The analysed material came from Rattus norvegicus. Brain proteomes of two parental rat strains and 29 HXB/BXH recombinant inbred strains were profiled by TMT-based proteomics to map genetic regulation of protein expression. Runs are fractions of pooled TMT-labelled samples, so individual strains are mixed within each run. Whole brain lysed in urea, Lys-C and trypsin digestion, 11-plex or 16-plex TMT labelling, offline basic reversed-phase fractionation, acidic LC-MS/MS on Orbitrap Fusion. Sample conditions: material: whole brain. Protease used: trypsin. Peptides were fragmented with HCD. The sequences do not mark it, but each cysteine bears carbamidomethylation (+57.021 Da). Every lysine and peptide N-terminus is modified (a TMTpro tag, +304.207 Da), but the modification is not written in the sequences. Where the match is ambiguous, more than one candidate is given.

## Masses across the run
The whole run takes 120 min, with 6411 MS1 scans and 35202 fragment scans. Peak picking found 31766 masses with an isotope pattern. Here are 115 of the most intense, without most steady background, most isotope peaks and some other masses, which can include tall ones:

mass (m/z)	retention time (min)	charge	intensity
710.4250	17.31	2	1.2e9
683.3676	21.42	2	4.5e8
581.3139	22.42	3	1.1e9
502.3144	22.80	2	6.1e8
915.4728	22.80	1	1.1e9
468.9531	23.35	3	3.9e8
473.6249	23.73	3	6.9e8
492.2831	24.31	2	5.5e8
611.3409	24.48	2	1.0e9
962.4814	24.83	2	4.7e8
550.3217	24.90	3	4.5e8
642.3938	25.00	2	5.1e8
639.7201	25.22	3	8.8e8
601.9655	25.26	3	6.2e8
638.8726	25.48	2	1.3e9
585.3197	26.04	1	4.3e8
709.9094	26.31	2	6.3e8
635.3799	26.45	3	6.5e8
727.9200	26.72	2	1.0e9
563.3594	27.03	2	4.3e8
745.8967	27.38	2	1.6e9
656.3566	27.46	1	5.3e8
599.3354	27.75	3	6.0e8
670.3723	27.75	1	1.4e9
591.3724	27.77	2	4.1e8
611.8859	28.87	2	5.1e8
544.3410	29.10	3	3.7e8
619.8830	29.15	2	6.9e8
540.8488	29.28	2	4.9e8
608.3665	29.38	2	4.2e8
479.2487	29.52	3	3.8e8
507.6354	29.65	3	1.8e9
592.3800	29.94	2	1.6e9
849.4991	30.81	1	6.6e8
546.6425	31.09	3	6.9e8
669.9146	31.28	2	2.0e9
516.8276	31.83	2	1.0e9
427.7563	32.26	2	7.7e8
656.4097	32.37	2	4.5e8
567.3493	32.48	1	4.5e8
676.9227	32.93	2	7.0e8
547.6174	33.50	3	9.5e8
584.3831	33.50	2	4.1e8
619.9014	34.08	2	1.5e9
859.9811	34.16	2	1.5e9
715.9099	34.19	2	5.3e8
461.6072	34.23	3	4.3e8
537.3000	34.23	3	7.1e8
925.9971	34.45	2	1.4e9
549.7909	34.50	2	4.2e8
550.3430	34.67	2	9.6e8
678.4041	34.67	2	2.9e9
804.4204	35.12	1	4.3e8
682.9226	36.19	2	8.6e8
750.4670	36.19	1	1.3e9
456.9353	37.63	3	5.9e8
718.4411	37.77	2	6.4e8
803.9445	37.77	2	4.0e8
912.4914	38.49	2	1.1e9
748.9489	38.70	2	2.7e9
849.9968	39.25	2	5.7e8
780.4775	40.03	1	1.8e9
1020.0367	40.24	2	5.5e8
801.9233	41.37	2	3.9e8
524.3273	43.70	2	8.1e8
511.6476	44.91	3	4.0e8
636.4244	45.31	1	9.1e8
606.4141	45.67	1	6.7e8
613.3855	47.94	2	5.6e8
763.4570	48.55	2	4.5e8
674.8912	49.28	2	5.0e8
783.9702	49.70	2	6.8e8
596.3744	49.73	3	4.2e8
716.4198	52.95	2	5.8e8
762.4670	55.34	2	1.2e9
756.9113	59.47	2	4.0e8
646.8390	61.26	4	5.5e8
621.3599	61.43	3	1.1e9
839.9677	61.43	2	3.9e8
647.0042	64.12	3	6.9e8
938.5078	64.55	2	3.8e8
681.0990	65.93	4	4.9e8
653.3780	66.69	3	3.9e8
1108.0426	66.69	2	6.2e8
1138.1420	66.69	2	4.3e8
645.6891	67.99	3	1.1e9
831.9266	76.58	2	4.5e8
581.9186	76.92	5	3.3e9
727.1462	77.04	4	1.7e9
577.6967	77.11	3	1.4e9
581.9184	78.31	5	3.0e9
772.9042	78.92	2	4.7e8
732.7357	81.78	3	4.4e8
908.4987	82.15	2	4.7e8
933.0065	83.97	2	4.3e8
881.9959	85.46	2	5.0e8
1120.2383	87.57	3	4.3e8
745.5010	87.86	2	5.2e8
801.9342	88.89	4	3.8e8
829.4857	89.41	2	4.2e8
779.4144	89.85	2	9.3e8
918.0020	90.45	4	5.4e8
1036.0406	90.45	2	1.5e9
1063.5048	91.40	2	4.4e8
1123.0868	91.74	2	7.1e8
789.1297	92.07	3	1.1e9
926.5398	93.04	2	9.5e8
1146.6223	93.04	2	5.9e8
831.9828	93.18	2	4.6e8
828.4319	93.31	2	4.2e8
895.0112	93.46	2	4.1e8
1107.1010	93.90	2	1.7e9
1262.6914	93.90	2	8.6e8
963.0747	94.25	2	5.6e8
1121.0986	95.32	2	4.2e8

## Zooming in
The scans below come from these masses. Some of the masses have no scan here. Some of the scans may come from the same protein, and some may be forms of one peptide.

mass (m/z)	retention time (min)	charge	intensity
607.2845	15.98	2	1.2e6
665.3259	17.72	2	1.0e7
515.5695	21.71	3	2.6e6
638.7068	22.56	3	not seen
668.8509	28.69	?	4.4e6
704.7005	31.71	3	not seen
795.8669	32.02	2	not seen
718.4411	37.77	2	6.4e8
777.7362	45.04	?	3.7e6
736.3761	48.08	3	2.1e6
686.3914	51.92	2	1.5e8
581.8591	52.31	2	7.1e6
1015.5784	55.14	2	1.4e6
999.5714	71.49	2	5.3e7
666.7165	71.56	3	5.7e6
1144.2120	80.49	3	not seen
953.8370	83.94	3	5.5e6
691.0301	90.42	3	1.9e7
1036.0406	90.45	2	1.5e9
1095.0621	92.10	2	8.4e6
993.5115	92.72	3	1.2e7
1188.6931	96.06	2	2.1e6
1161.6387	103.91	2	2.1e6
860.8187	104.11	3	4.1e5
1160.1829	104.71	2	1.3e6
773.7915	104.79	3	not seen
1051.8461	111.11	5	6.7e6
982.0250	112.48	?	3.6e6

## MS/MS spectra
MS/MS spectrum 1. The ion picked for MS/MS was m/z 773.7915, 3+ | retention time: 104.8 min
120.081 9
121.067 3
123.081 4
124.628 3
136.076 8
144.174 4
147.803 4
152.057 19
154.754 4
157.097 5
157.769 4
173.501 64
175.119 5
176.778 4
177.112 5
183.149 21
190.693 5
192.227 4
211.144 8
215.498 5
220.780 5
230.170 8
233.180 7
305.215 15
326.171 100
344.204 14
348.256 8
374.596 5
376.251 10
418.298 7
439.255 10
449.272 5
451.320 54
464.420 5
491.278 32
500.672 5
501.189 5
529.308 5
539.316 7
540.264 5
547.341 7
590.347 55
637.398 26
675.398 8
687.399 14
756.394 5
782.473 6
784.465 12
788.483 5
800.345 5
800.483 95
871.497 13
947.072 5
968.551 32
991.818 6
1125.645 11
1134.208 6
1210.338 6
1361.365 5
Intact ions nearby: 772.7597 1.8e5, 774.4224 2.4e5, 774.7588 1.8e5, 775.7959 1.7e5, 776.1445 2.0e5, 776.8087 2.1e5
Peak labels: 451.320 [y1] | 637.398 [y2] | 784.465 [y3] | 871.497 [y4] | 968.551 [y5] | 376.251 [b1] | 491.278 [b2] | 590.347 [b3] | 687.399 [b4] | 800.483 [b5] | 1125.645 [b8] | 782.473 [b5-H2O] | 348.256 [a1] | 183.149 [internal PL-CO] | 211.144 [internal PL] | 326.171 [internal PLD] | 439.255 [internal LPLD] | 120.081 [immonium F] | 305.215 [tag ion]
Peptide: ADVPLPLDLLPSFWK, probability 99%
From: HECT domain E3 ubiquitin protein ligase 4 (Hectd4, A0A8I5ZZM0)

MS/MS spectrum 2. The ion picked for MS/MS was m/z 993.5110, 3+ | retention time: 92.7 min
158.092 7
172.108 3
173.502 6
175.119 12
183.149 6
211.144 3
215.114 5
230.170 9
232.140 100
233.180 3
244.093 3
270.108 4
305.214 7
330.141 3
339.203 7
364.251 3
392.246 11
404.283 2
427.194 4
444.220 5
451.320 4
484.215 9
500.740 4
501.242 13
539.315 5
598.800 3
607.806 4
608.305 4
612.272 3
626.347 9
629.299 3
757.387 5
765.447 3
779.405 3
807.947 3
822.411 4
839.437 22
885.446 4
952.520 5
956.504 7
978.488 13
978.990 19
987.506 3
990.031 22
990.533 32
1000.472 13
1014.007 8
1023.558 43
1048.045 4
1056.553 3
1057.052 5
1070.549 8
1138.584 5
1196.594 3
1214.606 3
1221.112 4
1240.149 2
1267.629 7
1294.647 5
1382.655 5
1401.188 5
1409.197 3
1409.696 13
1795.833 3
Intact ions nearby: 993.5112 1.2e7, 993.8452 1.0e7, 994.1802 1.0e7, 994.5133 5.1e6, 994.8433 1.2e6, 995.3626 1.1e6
Peak labels: 175.119 [y1] | 232.140 [y2] | 444.220 [y4] | 501.242 [y5] | 629.299 [y6] | 839.437 [y8] | 952.520 [y9] | 1023.558 [y10] | 1138.584 [y11] | 1267.629 [y12] | 1382.655 [y13] | 990.031 [y18++] | 392.246 [b1] | 539.315 [b2] | 626.347 [b3] | 757.387 [b4] | 885.446 [b5] | 1000.472 [b6] | 1214.606 [b8] | 978.488 [b14++] | 1014.007 [b15++] | 1070.549 [b16++] | 158.092 [y1-NH3] | 215.114 [y2-NH3] | 330.141 [y3-NH3] | 427.194 [y4-NH3] | 484.215 [y5-NH3] | 612.272 [y6-NH3] | 822.411 [y8-NH3] | 1196.594 [b8-H2O] | 364.251 [a1] | 987.506 [prec-H2O+++] | 183.149 [internal LP-CO] | 211.144 [internal LP] | 244.093 [internal QD] | 270.108 [internal GPD] | 339.203 [internal PLQ] | 608.305 [internal PLQGPD] | 305.214 [tag ion] | 978.990 [b14++ isotope] | 990.533 [y18++ isotope]
Peptide: SFSMQDLTLIRDEDALPLQGPDGR, probability 99%
From: Receptor expression-enhancing protein (Reep2, A0A0G2K1L5)

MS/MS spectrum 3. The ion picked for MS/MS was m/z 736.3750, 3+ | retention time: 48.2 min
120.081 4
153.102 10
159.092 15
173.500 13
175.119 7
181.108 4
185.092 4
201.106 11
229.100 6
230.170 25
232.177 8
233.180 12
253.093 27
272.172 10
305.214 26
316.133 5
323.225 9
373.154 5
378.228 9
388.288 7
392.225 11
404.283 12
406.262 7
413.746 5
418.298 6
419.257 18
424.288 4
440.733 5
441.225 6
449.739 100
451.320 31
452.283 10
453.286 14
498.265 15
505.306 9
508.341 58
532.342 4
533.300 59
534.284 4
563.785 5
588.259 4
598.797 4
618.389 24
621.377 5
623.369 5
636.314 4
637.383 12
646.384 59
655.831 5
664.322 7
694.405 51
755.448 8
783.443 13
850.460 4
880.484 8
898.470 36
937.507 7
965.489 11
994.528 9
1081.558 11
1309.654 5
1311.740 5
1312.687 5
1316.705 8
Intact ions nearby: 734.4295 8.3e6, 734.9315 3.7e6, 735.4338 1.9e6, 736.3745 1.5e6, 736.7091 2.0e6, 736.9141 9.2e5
Peak labels: 451.320 [y1] | 508.341 [y2] | 637.383 [y3] | 694.405 [y4] | 880.484 [y5] | 937.507 [y6] | 994.528 [y7] | 1081.558 [y8] | 1309.654 [y10] | 419.257 [b1] | 533.300 [b2] | 646.384 [b3] | 783.443 [b4] | 392.225 [b4++] | 898.470 [b5] | 449.739 [b5++] | 498.265 [b6++] | 563.785 [b7++] | 664.322 [b10++] | 440.733 [b5-H2O++] | 441.225 [b5-NH3++] | 505.306 [a2] | 618.389 [a3] | 755.448 [a4] | 201.106 [internal PM-CO] | 229.100 [internal PM] | 253.093 [internal HD] | 316.133 [internal PMS] | 373.154 [internal PMSG] | 159.092 [immonium W] | 305.214 [tag ion]
Peptide: NNLHDPMSGGWGEGK, probability 99%
From: Amyloid beta precursor protein binding family B member 1 (Apbb1, P46933)

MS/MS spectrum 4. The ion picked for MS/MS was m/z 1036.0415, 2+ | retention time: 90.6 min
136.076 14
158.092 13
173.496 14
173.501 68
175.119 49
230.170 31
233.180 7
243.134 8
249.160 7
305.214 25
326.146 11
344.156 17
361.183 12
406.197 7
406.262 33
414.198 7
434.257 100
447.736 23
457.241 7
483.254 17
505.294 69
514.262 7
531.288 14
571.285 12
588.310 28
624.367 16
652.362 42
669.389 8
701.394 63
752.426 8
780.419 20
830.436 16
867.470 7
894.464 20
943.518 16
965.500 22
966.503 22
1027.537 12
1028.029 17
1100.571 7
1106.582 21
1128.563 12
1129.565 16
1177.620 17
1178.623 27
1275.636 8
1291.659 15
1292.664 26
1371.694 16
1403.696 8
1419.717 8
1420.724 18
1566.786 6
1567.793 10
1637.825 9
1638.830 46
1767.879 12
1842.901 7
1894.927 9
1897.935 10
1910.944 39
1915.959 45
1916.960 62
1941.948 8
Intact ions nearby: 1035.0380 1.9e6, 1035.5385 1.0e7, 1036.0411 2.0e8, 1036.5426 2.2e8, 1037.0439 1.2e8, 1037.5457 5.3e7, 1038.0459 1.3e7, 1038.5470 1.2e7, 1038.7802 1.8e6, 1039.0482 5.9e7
Peak labels: 175.119 [y1] | 361.183 [y3] | 531.288 [y5] | 588.310 [y6] | 701.394 [y7] | 830.436 [y8] | 943.518 [y9] | 1106.582 [y10] | 1177.620 [y11] | 1291.659 [y12] | 1419.717 [y13] | 1566.786 [y14] | 1637.825 [y15] | 434.257 [b1] | 505.294 [b2] | 652.362 [b3] | 780.419 [b4] | 894.464 [b5] | 965.500 [b6] | 1128.563 [b7] | 158.092 [y1-NH3] | 344.156 [y3-NH3] | 457.241 [y4-NH3] | 514.262 [y5-NH3] | 571.285 [y6-NH3] | 406.262 [a1] | 624.367 [a3] | 752.426 [a4] | 1100.571 [a7] | 1027.537 [prec-NH3++] | 243.134 [internal LE] | 406.197 [internal YLE] | 136.076 [immonium Y] | 305.214 [tag ion] | 966.503 [b6 isotope] | 1129.565 [b7 isotope] | 1567.793 [y14 isotope]
Peptide: EAFQNAYLELGGLGER, probability 99%
From: Sodium/potassium-transporting ATPase subunit alpha-3 (Atp1a3, P06687)

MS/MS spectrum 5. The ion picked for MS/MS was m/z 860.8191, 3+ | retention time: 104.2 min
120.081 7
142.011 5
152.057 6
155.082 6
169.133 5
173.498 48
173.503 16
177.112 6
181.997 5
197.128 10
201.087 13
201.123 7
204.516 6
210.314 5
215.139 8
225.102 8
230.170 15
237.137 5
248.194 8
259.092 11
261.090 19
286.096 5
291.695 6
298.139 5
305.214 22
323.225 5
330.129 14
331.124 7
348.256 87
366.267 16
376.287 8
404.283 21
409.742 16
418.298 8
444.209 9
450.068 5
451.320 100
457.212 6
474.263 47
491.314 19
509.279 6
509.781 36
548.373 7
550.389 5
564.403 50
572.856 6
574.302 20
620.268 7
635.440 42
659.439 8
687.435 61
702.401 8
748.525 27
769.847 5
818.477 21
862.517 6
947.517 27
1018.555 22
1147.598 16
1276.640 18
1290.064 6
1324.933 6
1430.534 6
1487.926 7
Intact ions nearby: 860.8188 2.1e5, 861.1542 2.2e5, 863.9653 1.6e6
Peak labels: 451.320 [y1] | 564.403 [y2] | 635.440 [y3] | 748.525 [y4] | 404.283 [b1] | 491.314 [b2] | 687.435 [b4] | 818.477 [b5] | 947.517 [b6] | 1018.555 [b7] | 1147.598 [b8] | 1276.640 [b9] | 376.287 [a1] | 659.439 [a4] | 169.133 [internal PV-CO] | 197.128 [internal PV] | 201.087 [internal EA] | 215.139 [internal LT] | 259.092 [internal EE] | 261.090 [internal ME] | 330.129 [internal EAE] | 331.124 [internal TND] | 444.209 [internal LTND] | 457.212 [internal PVME] | 305.214 [tag ion]
Peptide: VSPVMEAEELTNDILAIK, probability 99%
From: ArfGAP with RhoGAP domain, ankyrin repeat and PH domain 2 (Arap2, A0ABK0LIB6)

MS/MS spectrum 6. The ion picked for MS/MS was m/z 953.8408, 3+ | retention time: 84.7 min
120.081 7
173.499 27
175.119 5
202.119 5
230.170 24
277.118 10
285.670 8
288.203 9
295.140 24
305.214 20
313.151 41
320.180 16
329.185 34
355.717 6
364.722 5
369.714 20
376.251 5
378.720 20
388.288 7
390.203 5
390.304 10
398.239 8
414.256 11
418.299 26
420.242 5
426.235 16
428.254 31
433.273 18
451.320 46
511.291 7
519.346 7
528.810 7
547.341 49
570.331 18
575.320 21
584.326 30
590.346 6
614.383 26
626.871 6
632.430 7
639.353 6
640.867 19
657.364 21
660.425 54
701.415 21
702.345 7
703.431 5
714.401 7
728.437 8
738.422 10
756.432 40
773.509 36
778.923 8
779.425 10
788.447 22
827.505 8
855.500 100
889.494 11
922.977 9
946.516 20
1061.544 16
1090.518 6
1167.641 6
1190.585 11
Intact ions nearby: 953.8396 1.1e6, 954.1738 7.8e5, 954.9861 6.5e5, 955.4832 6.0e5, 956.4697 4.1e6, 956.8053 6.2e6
Peak labels: 451.320 [y1] | 614.383 [y2] | 701.415 [y3] | 788.447 [y4] | 889.494 [y5] | 946.516 [y6] | 1061.544 [y7] | 1190.585 [y8] | 433.273 [b1] | 570.331 [b2] | 285.670 [b2++] | 657.364 [b3] | 329.185 [b3++] | 756.432 [b4] | 378.720 [b4++] | 855.500 [b5] | 428.254 [b5++] | 1167.641 [b8] | 584.326 [b8++] | 640.867 [b9++] | 714.401 [b10++] | 778.923 [b11++] | 639.353 [b3-H2O] | 320.180 [b3-H2O++] | 738.422 [b4-H2O] | 369.714 [b4-H2O++] | 511.291 [b7-H2O++] | 575.320 [b8-H2O++] | 728.437 [a4] | 827.505 [a5] | 277.118 [internal FE] | 295.140 [internal PSQ-H2O] | 313.151 [internal PSQ] | 390.203 [internal IFE] | 426.235 [internal PSQI] | 702.345 [internal PSQIFE] | 120.081 [immonium F] | 305.214 [tag ion] | 779.425 [b11++ isotope]
Peptide: QHSVVPSQIFELEDGTSSYK, probability 99%
From: Heterogeneous nuclear ribonucleoprotein L-like (Hnrnpll, A0ABK0M262)

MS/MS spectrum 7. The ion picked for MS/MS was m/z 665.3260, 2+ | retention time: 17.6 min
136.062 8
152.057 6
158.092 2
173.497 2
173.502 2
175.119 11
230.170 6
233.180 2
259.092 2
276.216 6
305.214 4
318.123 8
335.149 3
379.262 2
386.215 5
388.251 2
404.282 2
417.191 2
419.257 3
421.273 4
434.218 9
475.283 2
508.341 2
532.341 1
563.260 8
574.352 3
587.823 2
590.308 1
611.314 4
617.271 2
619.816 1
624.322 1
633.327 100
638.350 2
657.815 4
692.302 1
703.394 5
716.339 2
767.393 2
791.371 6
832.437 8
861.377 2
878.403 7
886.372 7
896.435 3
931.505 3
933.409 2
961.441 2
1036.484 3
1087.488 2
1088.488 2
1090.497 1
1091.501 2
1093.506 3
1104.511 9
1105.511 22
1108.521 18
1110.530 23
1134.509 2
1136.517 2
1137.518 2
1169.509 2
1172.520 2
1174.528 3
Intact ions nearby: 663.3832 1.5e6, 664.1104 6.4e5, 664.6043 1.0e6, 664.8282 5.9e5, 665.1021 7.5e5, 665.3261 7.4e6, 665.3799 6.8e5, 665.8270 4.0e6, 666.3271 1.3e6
Peak labels: 175.119 [y1] | 335.149 [y2] | 434.218 [y3] | 563.260 [y4] | 692.302 [y5] | 791.371 [y6] | 878.403 [y7] | 638.350 [b3] | 767.393 [b4] | 896.435 [b5] | 158.092 [y1-NH3] | 318.123 [y2-NH3] | 417.191 [y3-NH3] | 861.377 [y7-NH3] | 475.283 [b2-CH4SO] | 574.352 [b3-CH4SO] | 703.394 [b4-CH4SO] | 832.437 [b5-CH4SO] | 931.505 [b6-CH4SO] | 1137.518 [b7-H2O] | 633.327 [prec-CH4SO++] | 305.214 [tag ion]
Peptide: M[Oxidation]SVEEVCR, probability 99%
From: Sodium/potassium-transporting ATPase subunit alpha-3 (Atp1a3, P06687)

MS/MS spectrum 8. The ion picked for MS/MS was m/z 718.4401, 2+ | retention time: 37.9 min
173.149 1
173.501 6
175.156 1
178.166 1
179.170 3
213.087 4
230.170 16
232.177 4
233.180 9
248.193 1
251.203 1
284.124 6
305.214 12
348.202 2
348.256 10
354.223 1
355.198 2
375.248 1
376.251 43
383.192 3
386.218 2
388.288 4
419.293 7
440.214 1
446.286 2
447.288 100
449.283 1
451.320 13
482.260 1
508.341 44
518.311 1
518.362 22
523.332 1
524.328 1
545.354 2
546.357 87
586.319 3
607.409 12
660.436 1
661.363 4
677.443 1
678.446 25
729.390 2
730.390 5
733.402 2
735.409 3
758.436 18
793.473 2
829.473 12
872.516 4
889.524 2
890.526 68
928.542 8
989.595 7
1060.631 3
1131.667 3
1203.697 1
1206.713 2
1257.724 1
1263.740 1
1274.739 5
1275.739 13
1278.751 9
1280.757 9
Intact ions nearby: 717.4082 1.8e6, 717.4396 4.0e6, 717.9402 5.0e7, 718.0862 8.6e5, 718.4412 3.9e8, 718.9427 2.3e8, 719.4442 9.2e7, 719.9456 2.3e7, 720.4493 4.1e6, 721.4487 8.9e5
Peak labels: 451.320 [y1] | 508.341 [y2] | 607.409 [y3] | 678.446 [y4] | 793.473 [y5] | 890.526 [y6] | 989.595 [y7] | 1060.631 [y8] | 376.251 [b1] | 447.288 [b2] | 546.357 [b3] | 758.436 [b5] | 829.473 [b6] | 928.542 [b7] | 660.436 [y4-H2O] | 872.516 [y6-H2O] | 348.256 [a1] | 419.293 [a2] | 518.362 [a3] | 213.087 [internal PD] | 284.124 [internal PDA] | 383.192 [internal AVPD] | 440.214 [internal PDAVG] | 305.214 [tag ion]
Peptide: AAVPDAVGK, probability 99%
From: Sodium/potassium-transporting ATPase subunit alpha-3 (Atp1a3, P06687) (or a close relative)

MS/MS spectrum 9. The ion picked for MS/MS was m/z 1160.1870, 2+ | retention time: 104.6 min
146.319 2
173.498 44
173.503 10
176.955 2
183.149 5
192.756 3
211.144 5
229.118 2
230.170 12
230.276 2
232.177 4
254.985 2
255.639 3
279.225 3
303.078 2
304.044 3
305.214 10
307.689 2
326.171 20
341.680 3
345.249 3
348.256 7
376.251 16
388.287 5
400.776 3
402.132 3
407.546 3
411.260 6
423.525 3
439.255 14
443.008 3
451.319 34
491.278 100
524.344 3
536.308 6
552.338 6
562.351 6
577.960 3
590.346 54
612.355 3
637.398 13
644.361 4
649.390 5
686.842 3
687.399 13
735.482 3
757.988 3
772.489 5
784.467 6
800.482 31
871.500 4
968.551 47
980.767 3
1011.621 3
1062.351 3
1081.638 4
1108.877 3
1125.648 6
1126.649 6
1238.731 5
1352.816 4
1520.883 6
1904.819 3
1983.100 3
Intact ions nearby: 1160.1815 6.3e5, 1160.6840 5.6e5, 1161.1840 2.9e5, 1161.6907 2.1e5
Same neutral mass as scan 1, in a different charge state and at about the same time. Shared peaks include that scan's b4, b5, b8, y1, y2, y3, y4 and y5.
Peak labels: 451.319 [y1] | 637.398 [y2] | 784.467 [y3] | 871.500 [y4] | 968.551 [y5] | 1081.638 [y6] | 376.251 [b1] | 491.278 [b2] | 590.346 [b3] | 687.399 [b4] | 800.482 [b5] | 1125.648 [b8] | 1238.731 [b9] | 348.256 [a1] | 562.351 [a3] | 772.489 [a5] | 183.149 [internal PL-CO] | 211.144 [internal PL] | 229.118 [internal LD] | 326.171 [internal PLD] | 411.260 [internal LLPS] | 439.255 [internal LPLD] | 536.308 [internal PLPLD] | 552.338 [internal PLDLL] | 649.390 [internal PLPLDL] | 305.214 [tag ion] | 1126.649 [b8 isotope]
Peptide: ADVPLPLDLLPSFWK, probability 99%
From: HECT domain E3 ubiquitin protein ligase 4 (Hectd4, A0A8I5ZZM0)

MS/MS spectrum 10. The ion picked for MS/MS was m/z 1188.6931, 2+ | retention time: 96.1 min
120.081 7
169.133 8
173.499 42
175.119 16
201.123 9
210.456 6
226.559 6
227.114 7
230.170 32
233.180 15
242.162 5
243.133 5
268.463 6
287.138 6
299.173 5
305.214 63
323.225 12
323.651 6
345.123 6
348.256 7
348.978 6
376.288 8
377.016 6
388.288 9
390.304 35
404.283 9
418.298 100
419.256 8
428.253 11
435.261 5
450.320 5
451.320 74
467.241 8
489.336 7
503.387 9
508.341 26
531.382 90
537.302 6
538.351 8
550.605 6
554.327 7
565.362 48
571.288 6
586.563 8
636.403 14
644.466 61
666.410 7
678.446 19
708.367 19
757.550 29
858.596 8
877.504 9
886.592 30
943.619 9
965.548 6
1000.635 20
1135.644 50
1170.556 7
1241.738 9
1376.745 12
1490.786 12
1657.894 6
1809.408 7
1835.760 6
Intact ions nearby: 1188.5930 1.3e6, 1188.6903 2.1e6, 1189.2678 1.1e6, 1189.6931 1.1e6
Peak labels: 451.320 [y1] | 508.341 [y2] | 565.362 [y3] | 678.446 [y4] | 1135.644 [y8] | 1376.745 [y11] | 1490.786 [y13] | 418.298 [b1] | 531.382 [b2] | 644.466 [b3] | 757.550 [b4] | 886.592 [b5] | 943.619 [b6] | 1000.635 [b7] | 1241.738 [b10] | 390.304 [a1] | 503.387 [a2] | 858.596 [a5] | 243.133 [internal LE] | 345.123 [internal PSC] | 571.288 [internal PSCLL] | 305.214 [tag ion]
Peptide: LLLLEGGPGSPSCLLGGK, probability 99%
From: HECT domain E3 ubiquitin protein ligase 4 (Hectd4, A0A8I5ZZM0)

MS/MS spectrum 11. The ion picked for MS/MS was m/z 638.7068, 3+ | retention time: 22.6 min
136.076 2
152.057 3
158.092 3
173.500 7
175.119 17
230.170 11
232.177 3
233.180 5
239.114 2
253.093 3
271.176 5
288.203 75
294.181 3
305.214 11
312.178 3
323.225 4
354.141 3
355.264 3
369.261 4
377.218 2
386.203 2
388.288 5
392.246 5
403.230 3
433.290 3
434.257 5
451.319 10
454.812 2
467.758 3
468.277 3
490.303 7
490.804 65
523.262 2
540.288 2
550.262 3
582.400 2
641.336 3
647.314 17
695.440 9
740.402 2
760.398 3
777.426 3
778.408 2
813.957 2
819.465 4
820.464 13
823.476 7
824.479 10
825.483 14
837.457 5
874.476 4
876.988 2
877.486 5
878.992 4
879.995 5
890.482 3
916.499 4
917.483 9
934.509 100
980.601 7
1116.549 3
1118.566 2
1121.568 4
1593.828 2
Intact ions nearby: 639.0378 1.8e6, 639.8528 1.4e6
Peak labels: 175.119 [y1] | 288.203 [y2] | 403.230 [y3] | 540.288 [y4] | 641.336 [y5] | 740.402 [y6] | 837.457 [y7] | 934.509 [y8] | 467.758 [y8++] | 369.261 [b1++] | 433.290 [b2++] | 980.601 [b3] | 490.804 [b3++] | 813.957 [b9++] | 158.092 [y1-NH3] | 271.176 [y2-NH3] | 386.203 [y3-NH3] | 523.262 [y4-NH3] | 916.499 [y8-H2O] | 917.483 [y8-NH3] | 239.114 [internal TH] | 253.093 [internal HD] | 294.181 [internal PPV] | 354.141 [internal THD] | 550.262 [internal PVTHD] | 647.314 [internal PPVTHD] | 305.214 [tag ion]
Peptide: KQDPPVTHDLR, probability 99%
From: DnaJ heat shock protein family (Hsp40) member B1 (Dnajb1, D3ZUU5)

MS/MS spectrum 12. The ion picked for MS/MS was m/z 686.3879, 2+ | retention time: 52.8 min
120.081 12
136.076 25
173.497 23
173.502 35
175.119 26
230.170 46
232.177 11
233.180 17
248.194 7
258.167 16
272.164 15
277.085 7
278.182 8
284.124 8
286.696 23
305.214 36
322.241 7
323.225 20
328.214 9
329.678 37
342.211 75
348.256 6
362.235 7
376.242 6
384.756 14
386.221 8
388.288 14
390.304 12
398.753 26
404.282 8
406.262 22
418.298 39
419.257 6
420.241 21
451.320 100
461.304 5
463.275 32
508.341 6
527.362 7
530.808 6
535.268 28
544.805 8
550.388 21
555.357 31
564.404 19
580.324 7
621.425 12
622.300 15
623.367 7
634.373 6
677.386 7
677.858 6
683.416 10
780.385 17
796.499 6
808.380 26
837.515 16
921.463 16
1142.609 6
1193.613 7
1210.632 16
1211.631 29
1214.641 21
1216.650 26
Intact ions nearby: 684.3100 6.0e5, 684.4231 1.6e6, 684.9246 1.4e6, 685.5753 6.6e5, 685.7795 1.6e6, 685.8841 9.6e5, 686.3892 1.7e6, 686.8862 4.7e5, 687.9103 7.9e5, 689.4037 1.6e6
Peak labels: 451.320 [y1] | 564.404 [y2] | 419.257 [y5++] | 420.241 [b1] | 535.268 [b2] | 622.300 [b3] | 677.386 [prec-H2O++] | 305.214 [tag ion]
Peptide: DDSADLK, probability 90%
From: Microtubule crosslinking factor 1 (Mtcl1, A0A8I6AVZ7)

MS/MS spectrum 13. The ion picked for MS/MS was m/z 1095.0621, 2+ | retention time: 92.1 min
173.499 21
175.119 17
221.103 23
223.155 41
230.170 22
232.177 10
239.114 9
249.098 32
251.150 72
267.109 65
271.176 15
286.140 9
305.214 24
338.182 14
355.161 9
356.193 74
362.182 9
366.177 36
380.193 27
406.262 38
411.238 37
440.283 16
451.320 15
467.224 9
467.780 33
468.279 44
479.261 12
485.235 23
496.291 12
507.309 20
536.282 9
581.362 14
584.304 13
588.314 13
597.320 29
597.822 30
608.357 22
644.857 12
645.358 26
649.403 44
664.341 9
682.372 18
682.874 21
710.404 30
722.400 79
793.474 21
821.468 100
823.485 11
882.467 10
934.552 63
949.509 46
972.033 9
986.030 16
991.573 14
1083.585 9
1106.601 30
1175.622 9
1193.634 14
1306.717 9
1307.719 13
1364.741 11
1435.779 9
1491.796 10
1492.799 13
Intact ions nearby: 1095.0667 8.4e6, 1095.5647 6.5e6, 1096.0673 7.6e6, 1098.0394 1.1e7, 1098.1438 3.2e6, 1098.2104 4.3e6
Peak labels: 175.119 [y1] | 649.403 [y5] | 949.509 [y8] | 468.279 [b1] | 581.362 [b2] | 710.404 [b3] | 823.485 [b4] | 271.176 [y2-NH3] | 440.283 [a1] | 305.214 [tag ion]
Peptide: YLEICAADGQDTLFLR, probability 90%
From: Alpha-1-syntrophin (Snta1, A0A8J8Y1B9)

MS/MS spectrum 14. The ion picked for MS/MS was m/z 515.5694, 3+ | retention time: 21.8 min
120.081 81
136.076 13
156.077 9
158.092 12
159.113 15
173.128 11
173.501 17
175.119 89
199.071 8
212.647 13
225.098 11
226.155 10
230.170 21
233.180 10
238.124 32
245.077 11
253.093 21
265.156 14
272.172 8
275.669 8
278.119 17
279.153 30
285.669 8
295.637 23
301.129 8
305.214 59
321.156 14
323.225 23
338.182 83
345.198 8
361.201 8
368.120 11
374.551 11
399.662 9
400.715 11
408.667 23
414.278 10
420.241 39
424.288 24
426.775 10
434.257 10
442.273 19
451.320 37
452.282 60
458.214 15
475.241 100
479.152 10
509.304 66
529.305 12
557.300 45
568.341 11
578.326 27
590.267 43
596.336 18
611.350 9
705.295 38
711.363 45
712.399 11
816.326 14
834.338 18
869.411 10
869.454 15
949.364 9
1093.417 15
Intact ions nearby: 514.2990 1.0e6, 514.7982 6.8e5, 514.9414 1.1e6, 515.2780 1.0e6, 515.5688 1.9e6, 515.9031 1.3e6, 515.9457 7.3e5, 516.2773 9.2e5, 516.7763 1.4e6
Peak labels: 175.119 [y1] | 338.182 [y2] | 475.241 [y3] | 238.124 [y3++] | 590.267 [y4] | 295.637 [y4++] | 705.295 [y5] | 834.338 [y6] | 949.364 [y7] | 1093.417 [y9] | 452.282 [b1] | 509.304 [b2] | 596.336 [b3] | 711.363 [b4] | 158.092 [y1-NH3] | 321.156 [y2-NH3] | 458.214 [y3-NH3] | 816.326 [y6-H2O] | 408.667 [y6-H2O++] | 578.326 [b3-H2O] | 424.288 [a1] | 568.341 [a3] | 225.098 [internal DH-CO] | 245.077 [internal DE] | 253.093 [internal DH] | 301.129 [internal HY] | 368.120 [internal DDH] | 120.081 [immonium F] | 136.076 [immonium Y] | 305.214 [tag ion]
Peptide: FGSDEDDHYR, probability 99%
From: HECT domain E3 ubiquitin protein ligase 4 (Hectd4, A0A8I5ZZM0)

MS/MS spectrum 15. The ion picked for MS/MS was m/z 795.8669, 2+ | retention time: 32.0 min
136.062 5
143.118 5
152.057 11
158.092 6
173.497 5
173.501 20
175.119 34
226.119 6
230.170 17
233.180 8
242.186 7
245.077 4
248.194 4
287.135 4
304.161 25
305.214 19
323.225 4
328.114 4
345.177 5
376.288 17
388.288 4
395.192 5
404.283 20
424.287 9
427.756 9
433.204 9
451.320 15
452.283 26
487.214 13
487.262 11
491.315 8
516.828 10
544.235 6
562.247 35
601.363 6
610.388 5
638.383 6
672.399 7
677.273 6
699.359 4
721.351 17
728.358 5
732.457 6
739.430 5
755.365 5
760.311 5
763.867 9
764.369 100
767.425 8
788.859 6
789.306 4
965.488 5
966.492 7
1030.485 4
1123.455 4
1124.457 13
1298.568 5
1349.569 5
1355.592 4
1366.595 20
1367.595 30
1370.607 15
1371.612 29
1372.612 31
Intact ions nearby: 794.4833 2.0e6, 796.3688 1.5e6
Peak labels: 175.119 [y1] | 304.161 [y2] | 433.204 [y3] | 562.247 [y4] | 677.273 [y5] | 404.283 [b1] | 491.315 [b2] | 638.383 [b3] | 767.425 [b4] | 158.092 [y1-NH3] | 287.135 [y2-NH3] | 544.235 [y4-H2O] | 760.311 [y6-CH4SO] | 1123.455 [y9-CH4SO] | 965.488 [b6-CH4SO] | 376.288 [a1] | 610.388 [a3] | 739.430 [a4] | 763.867 [prec-CH4SO++] | 305.214 [tag ion]
Peptide: VSFEM[Oxidation]DEEER, probability 99%
From: MICOS complex subunit Mic25 (Chchd6, D4A7N1)

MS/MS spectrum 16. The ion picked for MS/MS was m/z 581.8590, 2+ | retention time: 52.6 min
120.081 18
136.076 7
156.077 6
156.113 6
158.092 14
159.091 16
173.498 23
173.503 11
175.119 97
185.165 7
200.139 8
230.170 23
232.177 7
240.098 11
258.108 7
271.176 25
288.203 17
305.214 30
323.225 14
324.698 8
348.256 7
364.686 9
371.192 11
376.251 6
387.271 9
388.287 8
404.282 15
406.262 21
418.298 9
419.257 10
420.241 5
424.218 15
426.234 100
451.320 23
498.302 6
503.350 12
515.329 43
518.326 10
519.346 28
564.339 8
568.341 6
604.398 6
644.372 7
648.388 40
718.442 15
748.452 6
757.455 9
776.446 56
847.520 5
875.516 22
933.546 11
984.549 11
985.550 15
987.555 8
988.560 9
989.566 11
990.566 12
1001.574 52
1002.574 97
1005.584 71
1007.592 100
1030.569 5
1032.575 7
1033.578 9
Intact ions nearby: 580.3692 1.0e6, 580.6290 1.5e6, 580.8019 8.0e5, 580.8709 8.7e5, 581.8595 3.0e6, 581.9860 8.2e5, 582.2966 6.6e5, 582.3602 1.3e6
Peak labels: 175.119 [y1] | 288.203 [y2] | 387.271 [y3] | 515.329 [y4] | 644.372 [y5] | 757.455 [y6] | 406.262 [b1] | 519.346 [b2] | 648.388 [b3] | 776.446 [b4] | 875.516 [b5] | 158.092 [y1-NH3] | 271.176 [y2-NH3] | 498.302 [y4-NH3] | 748.452 [a4] | 847.520 [a5] | 371.192 [internal LEQ] | 305.214 [tag ion]
Peptide: TLEQVLR, probability 99%
From: A-kinase anchor protein 10, mitochondrial (Akap10, A0A8I6ABZ8)

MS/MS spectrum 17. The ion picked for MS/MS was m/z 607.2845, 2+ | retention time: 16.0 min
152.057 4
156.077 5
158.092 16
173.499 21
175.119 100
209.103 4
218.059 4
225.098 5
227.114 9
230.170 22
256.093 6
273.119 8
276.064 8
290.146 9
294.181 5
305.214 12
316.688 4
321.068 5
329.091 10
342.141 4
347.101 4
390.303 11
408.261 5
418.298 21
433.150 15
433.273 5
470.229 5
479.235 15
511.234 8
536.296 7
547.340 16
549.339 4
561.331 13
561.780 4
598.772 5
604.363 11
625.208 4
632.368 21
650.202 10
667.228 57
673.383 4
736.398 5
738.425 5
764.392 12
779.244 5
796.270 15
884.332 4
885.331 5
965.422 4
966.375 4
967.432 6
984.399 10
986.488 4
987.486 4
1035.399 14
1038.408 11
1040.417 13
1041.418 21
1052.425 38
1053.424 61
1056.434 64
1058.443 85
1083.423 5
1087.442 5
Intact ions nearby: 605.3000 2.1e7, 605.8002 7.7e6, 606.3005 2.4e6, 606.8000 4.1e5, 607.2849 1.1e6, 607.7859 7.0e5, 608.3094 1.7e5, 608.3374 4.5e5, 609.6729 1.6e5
Peak labels: 175.119 [y1] | 290.146 [y2] | 667.228 [y5] | 796.270 [y6] | 418.298 [b1] | 547.340 [b2] | 604.363 [b3] | 764.392 [b4] | 158.092 [y1-NH3] | 273.119 [y2-NH3] | 433.150 [y3-NH3] | 650.202 [y5-NH3] | 779.244 [y6-NH3] | 390.303 [a1] | 736.398 [a4] | 598.772 [prec-NH3++] | 329.091 [internal EGC-H2O] | 347.101 [internal EGC] | 305.214 [tag ion]
Peptide: IEGCCDR, probability 99%
From: Trafficking protein particle complex subunit 10 (Trappc10, F1MAQ4)

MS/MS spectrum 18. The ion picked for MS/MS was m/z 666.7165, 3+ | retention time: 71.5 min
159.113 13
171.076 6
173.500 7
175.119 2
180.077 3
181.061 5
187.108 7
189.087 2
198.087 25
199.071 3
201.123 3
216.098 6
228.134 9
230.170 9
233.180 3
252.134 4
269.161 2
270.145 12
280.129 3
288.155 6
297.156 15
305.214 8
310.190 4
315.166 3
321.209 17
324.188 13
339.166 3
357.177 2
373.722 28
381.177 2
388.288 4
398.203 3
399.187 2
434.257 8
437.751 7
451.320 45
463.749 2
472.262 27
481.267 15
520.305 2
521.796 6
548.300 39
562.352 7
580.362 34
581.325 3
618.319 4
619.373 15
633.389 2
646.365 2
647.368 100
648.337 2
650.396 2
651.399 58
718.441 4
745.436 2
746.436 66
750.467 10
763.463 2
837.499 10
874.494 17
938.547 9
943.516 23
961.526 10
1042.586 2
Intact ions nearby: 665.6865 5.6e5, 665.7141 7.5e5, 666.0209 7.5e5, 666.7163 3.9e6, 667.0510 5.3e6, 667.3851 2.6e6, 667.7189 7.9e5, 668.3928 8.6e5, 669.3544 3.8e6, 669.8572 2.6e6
Peak labels: 451.320 [y1] | 580.362 [y2] | 651.399 [y3] | 750.467 [y4] | 837.499 [y5] | 938.547 [y6] | 434.257 [b1] | 548.300 [b2] | 647.368 [b3] | 746.436 [b4] | 874.494 [b5] | 961.526 [b6] | 562.352 [y2-H2O] | 633.389 [y3-H2O] | 943.516 [b6-H2O] | 1042.586 [b7-H2O] | 520.305 [a2] | 619.373 [a3] | 718.441 [a4] | 159.113 [internal SV-CO] | 171.076 [internal TS-H2O] | 187.108 [internal SV] | 189.087 [internal TS] | 198.087 [internal QS-H2O] | 201.123 [internal VT] | 216.098 [internal QS] | 228.134 [internal VQ] | 270.145 [internal SVT-H2O] | 288.155 [internal SVT] | 297.156 [internal VQS-H2O] | 315.166 [internal VQS] | 305.214 [tag ion]
Peptide: ENVVQSVTSVAEK, probability 99%
From: Gamma-synuclein (Sncg, A0ABK0M4K4)

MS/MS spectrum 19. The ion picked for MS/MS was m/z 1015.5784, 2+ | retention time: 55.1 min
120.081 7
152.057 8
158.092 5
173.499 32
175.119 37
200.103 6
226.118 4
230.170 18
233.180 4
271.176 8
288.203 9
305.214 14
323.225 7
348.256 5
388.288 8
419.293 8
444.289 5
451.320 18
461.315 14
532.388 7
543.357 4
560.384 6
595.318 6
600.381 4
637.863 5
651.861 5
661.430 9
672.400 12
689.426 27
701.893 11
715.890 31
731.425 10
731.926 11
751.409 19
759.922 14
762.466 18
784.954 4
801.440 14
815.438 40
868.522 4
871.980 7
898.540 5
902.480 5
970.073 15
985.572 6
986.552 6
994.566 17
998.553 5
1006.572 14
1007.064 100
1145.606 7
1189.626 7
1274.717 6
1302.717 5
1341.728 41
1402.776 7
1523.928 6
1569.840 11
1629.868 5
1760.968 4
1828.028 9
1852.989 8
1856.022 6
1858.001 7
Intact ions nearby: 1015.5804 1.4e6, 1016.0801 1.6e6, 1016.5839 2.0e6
Peak labels: 175.119 [y1] | 288.203 [y2] | 600.381 [y5] | 898.540 [y8] | 985.572 [y9] | 1145.606 [y10] | 1341.728 [y12] | 1569.840 [y14] | 461.315 [b1] | 560.384 [b2] | 689.426 [b3] | 1189.626 [b8] | 595.318 [b8++] | 1302.717 [b9] | 651.861 [b9++] | 715.890 [b10++] | 751.409 [b11++] | 1629.868 [b12] | 815.438 [b12++] | 871.980 [b13++] | 1856.022 [b14] | 158.092 [y1-NH3] | 271.176 [y2-NH3] | 543.357 [b2-NH3] | 672.400 [b3-NH3] | 868.522 [b5-NH3] | 532.388 [a2] | 661.430 [a3] | 1274.717 [a9] | 1006.572 [prec-H2O++] | 1007.064 [prec-NH3++] | 200.103 [internal QA] | 305.214 [tag ion]
Peptide: RVEPVCSGLQAQILR, probability 99%
From: MICOS complex subunit Mic25 (Chchd6, D4A7N1)

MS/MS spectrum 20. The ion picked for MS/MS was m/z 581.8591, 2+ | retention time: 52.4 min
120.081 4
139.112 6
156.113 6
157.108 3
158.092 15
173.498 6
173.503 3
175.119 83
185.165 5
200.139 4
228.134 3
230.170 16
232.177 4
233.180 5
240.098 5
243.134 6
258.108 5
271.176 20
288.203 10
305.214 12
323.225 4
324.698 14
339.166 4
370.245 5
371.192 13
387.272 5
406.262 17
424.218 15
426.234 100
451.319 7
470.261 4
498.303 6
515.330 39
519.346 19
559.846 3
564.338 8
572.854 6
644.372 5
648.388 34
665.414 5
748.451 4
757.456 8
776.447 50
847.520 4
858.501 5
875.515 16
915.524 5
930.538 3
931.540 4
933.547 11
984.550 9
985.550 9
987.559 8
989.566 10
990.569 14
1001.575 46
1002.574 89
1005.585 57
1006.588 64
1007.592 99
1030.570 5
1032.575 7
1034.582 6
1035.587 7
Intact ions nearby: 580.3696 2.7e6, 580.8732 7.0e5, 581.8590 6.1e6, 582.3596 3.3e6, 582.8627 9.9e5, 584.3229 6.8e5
The same precursor as scan 16 and at about the same time. The peaks in common include scan 16's b4, b5, y1, y2, y3, y4, y5 and y6.
Peak labels: 175.119 [y1] | 288.203 [y2] | 387.272 [y3] | 515.330 [y4] | 644.372 [y5] | 757.456 [y6] | 406.262 [b1] | 519.346 [b2] | 648.388 [b3] | 776.447 [b4] | 875.515 [b5] | 157.108 [y1-H2O] | 158.092 [y1-NH3] | 271.176 [y2-NH3] | 370.245 [y3-NH3] | 498.303 [y4-NH3] | 748.451 [a4] | 847.520 [a5] | 572.854 [prec-H2O++] | 371.192 [internal LEQ] | 470.261 [internal LEQV] | 305.214 [tag ion]
Peptide: TLEQVLR, probability 99%
From: A-kinase anchor protein 10, mitochondrial (Akap10, A0A8I6ABZ8)

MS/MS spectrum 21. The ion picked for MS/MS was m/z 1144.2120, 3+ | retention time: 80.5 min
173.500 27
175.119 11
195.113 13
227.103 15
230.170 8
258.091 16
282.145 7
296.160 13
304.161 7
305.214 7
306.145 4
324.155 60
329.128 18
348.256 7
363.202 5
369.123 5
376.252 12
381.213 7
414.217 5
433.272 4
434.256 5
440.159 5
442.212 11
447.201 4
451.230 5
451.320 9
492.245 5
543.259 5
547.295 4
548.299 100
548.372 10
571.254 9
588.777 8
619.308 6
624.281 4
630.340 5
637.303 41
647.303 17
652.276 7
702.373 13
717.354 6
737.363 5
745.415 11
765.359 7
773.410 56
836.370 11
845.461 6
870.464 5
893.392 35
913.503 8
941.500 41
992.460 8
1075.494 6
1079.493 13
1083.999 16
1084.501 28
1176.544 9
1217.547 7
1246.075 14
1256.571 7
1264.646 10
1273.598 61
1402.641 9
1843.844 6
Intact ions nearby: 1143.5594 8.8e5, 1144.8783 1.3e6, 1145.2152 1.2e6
Peak labels: 175.119 [y1] | 304.161 [y2] | 451.230 [y3] | 836.370 [y6] | 893.392 [y7] | 447.201 [y7++] | 992.460 [y8] | 1079.493 [y9] | 1176.544 [y10] | 588.777 [y10++] | 1273.598 [y11] | 637.303 [y11++] | 1402.641 [y12] | 1843.844 [y16] | 1083.999 [y19++] | 376.252 [b1] | 433.272 [b2] | 548.299 [b3] | 702.373 [b5] | 773.410 [b6] | 870.464 [b7] | 941.500 [b8] | 1264.646 [b11] | 1256.571 [y11-NH3] | 1075.494 [y19-NH3++] | 348.256 [a1] | 745.415 [a6] | 913.503 [a8] | 195.113 [internal PP] | 227.103 [internal PE] | 258.091 [internal PC] | 282.145 [internal PPS] | 306.145 [internal PPE-H2O] | 324.155 [internal PPE] | 329.128 [internal PCA] | 363.202 [internal PAPP] | 381.213 [internal PPSV] | 442.212 [internal PCAL] | 492.245 [internal PAPPE] | 571.254 [internal PCALE] | 647.303 [internal PPEPPE] | 652.276 [internal PPEPCA] | 305.214 [tag ion] | 1084.501 [y19++ isotope]
Peptide: AGDPGAPAPPEPPEPCALEPPSVGPCQFER, probability 99%
From: Matrix remodeling associated 7 (Mxra7, A0ABK0M2I8)

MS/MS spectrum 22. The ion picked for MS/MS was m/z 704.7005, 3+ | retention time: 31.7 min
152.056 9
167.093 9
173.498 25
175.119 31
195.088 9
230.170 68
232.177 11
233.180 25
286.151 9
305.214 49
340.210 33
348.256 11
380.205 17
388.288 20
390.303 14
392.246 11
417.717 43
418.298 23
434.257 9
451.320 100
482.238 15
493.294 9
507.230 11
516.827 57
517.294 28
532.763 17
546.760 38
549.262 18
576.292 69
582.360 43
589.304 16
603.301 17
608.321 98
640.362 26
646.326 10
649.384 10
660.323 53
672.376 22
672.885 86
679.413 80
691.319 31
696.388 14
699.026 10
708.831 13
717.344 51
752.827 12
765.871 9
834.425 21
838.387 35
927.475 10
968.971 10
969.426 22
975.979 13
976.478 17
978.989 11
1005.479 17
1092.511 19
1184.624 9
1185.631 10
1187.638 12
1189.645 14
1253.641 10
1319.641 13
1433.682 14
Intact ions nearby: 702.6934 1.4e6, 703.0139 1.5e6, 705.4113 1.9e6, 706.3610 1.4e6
Peak labels: 451.320 [y1] | 582.360 [y2] | 679.413 [y3] | 340.210 [y3++] | 434.257 [b1] | 834.425 [b4] | 417.717 [b4++] | 482.238 [b5++] | 1092.511 [b6] | 546.760 [b6++] | 603.301 [b7++] | 1319.641 [b8] | 660.323 [b8++] | 1433.682 [b9] | 717.344 [b9++] | 765.871 [b10++] | 708.831 [b9-NH3++] | 699.026 [prec-NH3+++] | 305.214 [tag ion]
Peptide: EREDEELNNPMK, probability 99%
From: Splicing factor YJU2 (Yju2, A2VD11)

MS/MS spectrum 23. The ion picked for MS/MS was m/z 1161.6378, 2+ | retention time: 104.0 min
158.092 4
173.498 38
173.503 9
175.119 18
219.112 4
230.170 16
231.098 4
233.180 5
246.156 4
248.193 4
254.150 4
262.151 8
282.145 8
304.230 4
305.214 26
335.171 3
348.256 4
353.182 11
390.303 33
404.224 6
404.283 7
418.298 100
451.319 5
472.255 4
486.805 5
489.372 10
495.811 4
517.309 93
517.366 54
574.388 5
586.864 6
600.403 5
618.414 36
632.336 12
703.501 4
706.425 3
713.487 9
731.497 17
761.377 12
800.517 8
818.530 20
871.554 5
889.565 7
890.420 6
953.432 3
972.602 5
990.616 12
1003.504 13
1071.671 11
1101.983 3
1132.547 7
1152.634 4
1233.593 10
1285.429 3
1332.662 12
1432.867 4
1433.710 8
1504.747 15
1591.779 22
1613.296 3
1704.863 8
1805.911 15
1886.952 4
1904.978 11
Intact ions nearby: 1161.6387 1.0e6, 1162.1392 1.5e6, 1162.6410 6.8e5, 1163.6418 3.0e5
Peak labels: 175.119 [y1] | 246.156 [y2] | 404.224 [y4] | 517.309 [y5] | 632.336 [y6] | 761.377 [y7] | 890.420 [y8] | 1003.504 [y9] | 1132.547 [y10] | 1233.593 [y11] | 1332.662 [y12] | 1433.710 [y13] | 1504.747 [y14] | 1591.779 [y15] | 1704.863 [y16] | 1805.911 [y17] | 1904.978 [y18] | 418.298 [b1] | 517.366 [b2] | 618.414 [b3] | 731.497 [b4] | 818.530 [b5] | 889.565 [b6] | 990.616 [b7] | 1432.867 [b11] | 158.092 [y1-NH3] | 1886.952 [y18-H2O] | 600.403 [b3-H2O] | 713.487 [b4-H2O] | 800.517 [b5-H2O] | 871.554 [b6-H2O] | 972.602 [b7-H2O] | 1071.671 [b8-H2O] | 390.303 [a1] | 489.372 [a2] | 703.501 [a4] | 1152.634 [prec-H2O++] | 231.098 [internal TE] | 305.214 [tag ion]
Peptide: LVTLSATVTELEEDLGTAR, probability 99%
From: PTPRF interacting protein alpha 4 (Ppfia4, A0A8I5ZQL8)

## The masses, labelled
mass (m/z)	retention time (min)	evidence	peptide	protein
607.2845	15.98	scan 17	IEGCCDR	Trappc10
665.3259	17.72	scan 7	M[Oxidation]SVEEVCR	Atp1a3
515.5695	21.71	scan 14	FGSDEDDHYR	Hectd4
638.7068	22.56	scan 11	KQDPPVTHDLR	Dnajb1
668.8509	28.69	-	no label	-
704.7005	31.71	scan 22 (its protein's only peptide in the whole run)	EREDEELNNPMK	Yju2 (rests on one peptide)
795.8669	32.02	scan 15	VSFEM[Oxidation]DEEER	Chchd6
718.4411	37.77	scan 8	AAVPDAVGK	Atp1a3 (or a close relative)
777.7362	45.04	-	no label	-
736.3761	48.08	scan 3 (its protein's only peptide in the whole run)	NNLHDPMSGGWGEGK	Apbb1 (rests on one peptide)
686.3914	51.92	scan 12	DDSADLK	Mtcl1
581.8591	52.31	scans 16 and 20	TLEQVLR	Akap10
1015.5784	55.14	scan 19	RVEPVCSGLQAQILR	Chchd6
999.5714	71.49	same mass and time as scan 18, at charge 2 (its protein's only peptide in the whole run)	ENVVQSVTSVAEK	Sncg (rests on one peptide)
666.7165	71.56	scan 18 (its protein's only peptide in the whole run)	ENVVQSVTSVAEK	Sncg (rests on one peptide)
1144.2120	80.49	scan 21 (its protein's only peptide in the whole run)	AGDPGAPAPPEPPEPCALEPPSVGPCQFER	Mxra7 (rests on one peptide)
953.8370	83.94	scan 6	QHSVVPSQIFELEDGTSSYK	Hnrnpll
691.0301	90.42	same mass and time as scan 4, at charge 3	EAFQNAYLELGGLGER	Atp1a3
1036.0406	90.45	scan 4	EAFQNAYLELGGLGER	Atp1a3
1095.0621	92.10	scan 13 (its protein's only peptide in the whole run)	YLEICAADGQDTLFLR	Snta1 (rests on one peptide)
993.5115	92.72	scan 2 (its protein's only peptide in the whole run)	SFSMQDLTLIRDEDALPLQGPDGR	Reep2 (rests on one peptide)
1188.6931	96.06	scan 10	LLLLEGGPGSPSCLLGGK	Hectd4
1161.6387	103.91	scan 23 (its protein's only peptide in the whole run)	LVTLSATVTELEEDLGTAR	Ppfia4 (rests on one peptide)
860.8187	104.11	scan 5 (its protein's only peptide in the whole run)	VSPVMEAEELTNDILAIK	Arap2 (rests on one peptide)
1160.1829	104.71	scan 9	ADVPLPLDLLPSFWK	Hectd4
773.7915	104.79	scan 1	ADVPLPLDLLPSFWK	Hectd4
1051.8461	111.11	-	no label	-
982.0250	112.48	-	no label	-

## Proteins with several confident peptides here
- Scans 1, 9, 10 and 14: 3 peptides of HECT domain E3 ubiquitin protein ligase 4 (Hectd4, A0A8I5ZZM0). These scans cover residues 347-364, 908-917 and 4224-4238 of its 4506 residues.
- Scans 4, 7 and 8: 3 peptides of Sodium/potassium-transporting ATPase subunit alpha-3 (Atp1a3, P06687). These scans cover residues 36-43, 526-541 and 587-595 of its 1013 residues. 1 of the peptides could also come from a close relative.
- Scans 15 and 19: 2 peptides of MICOS complex subunit Mic25 (Chchd6, D4A7N1). These scans cover residues 12-21 and 218-232 of its 261 residues.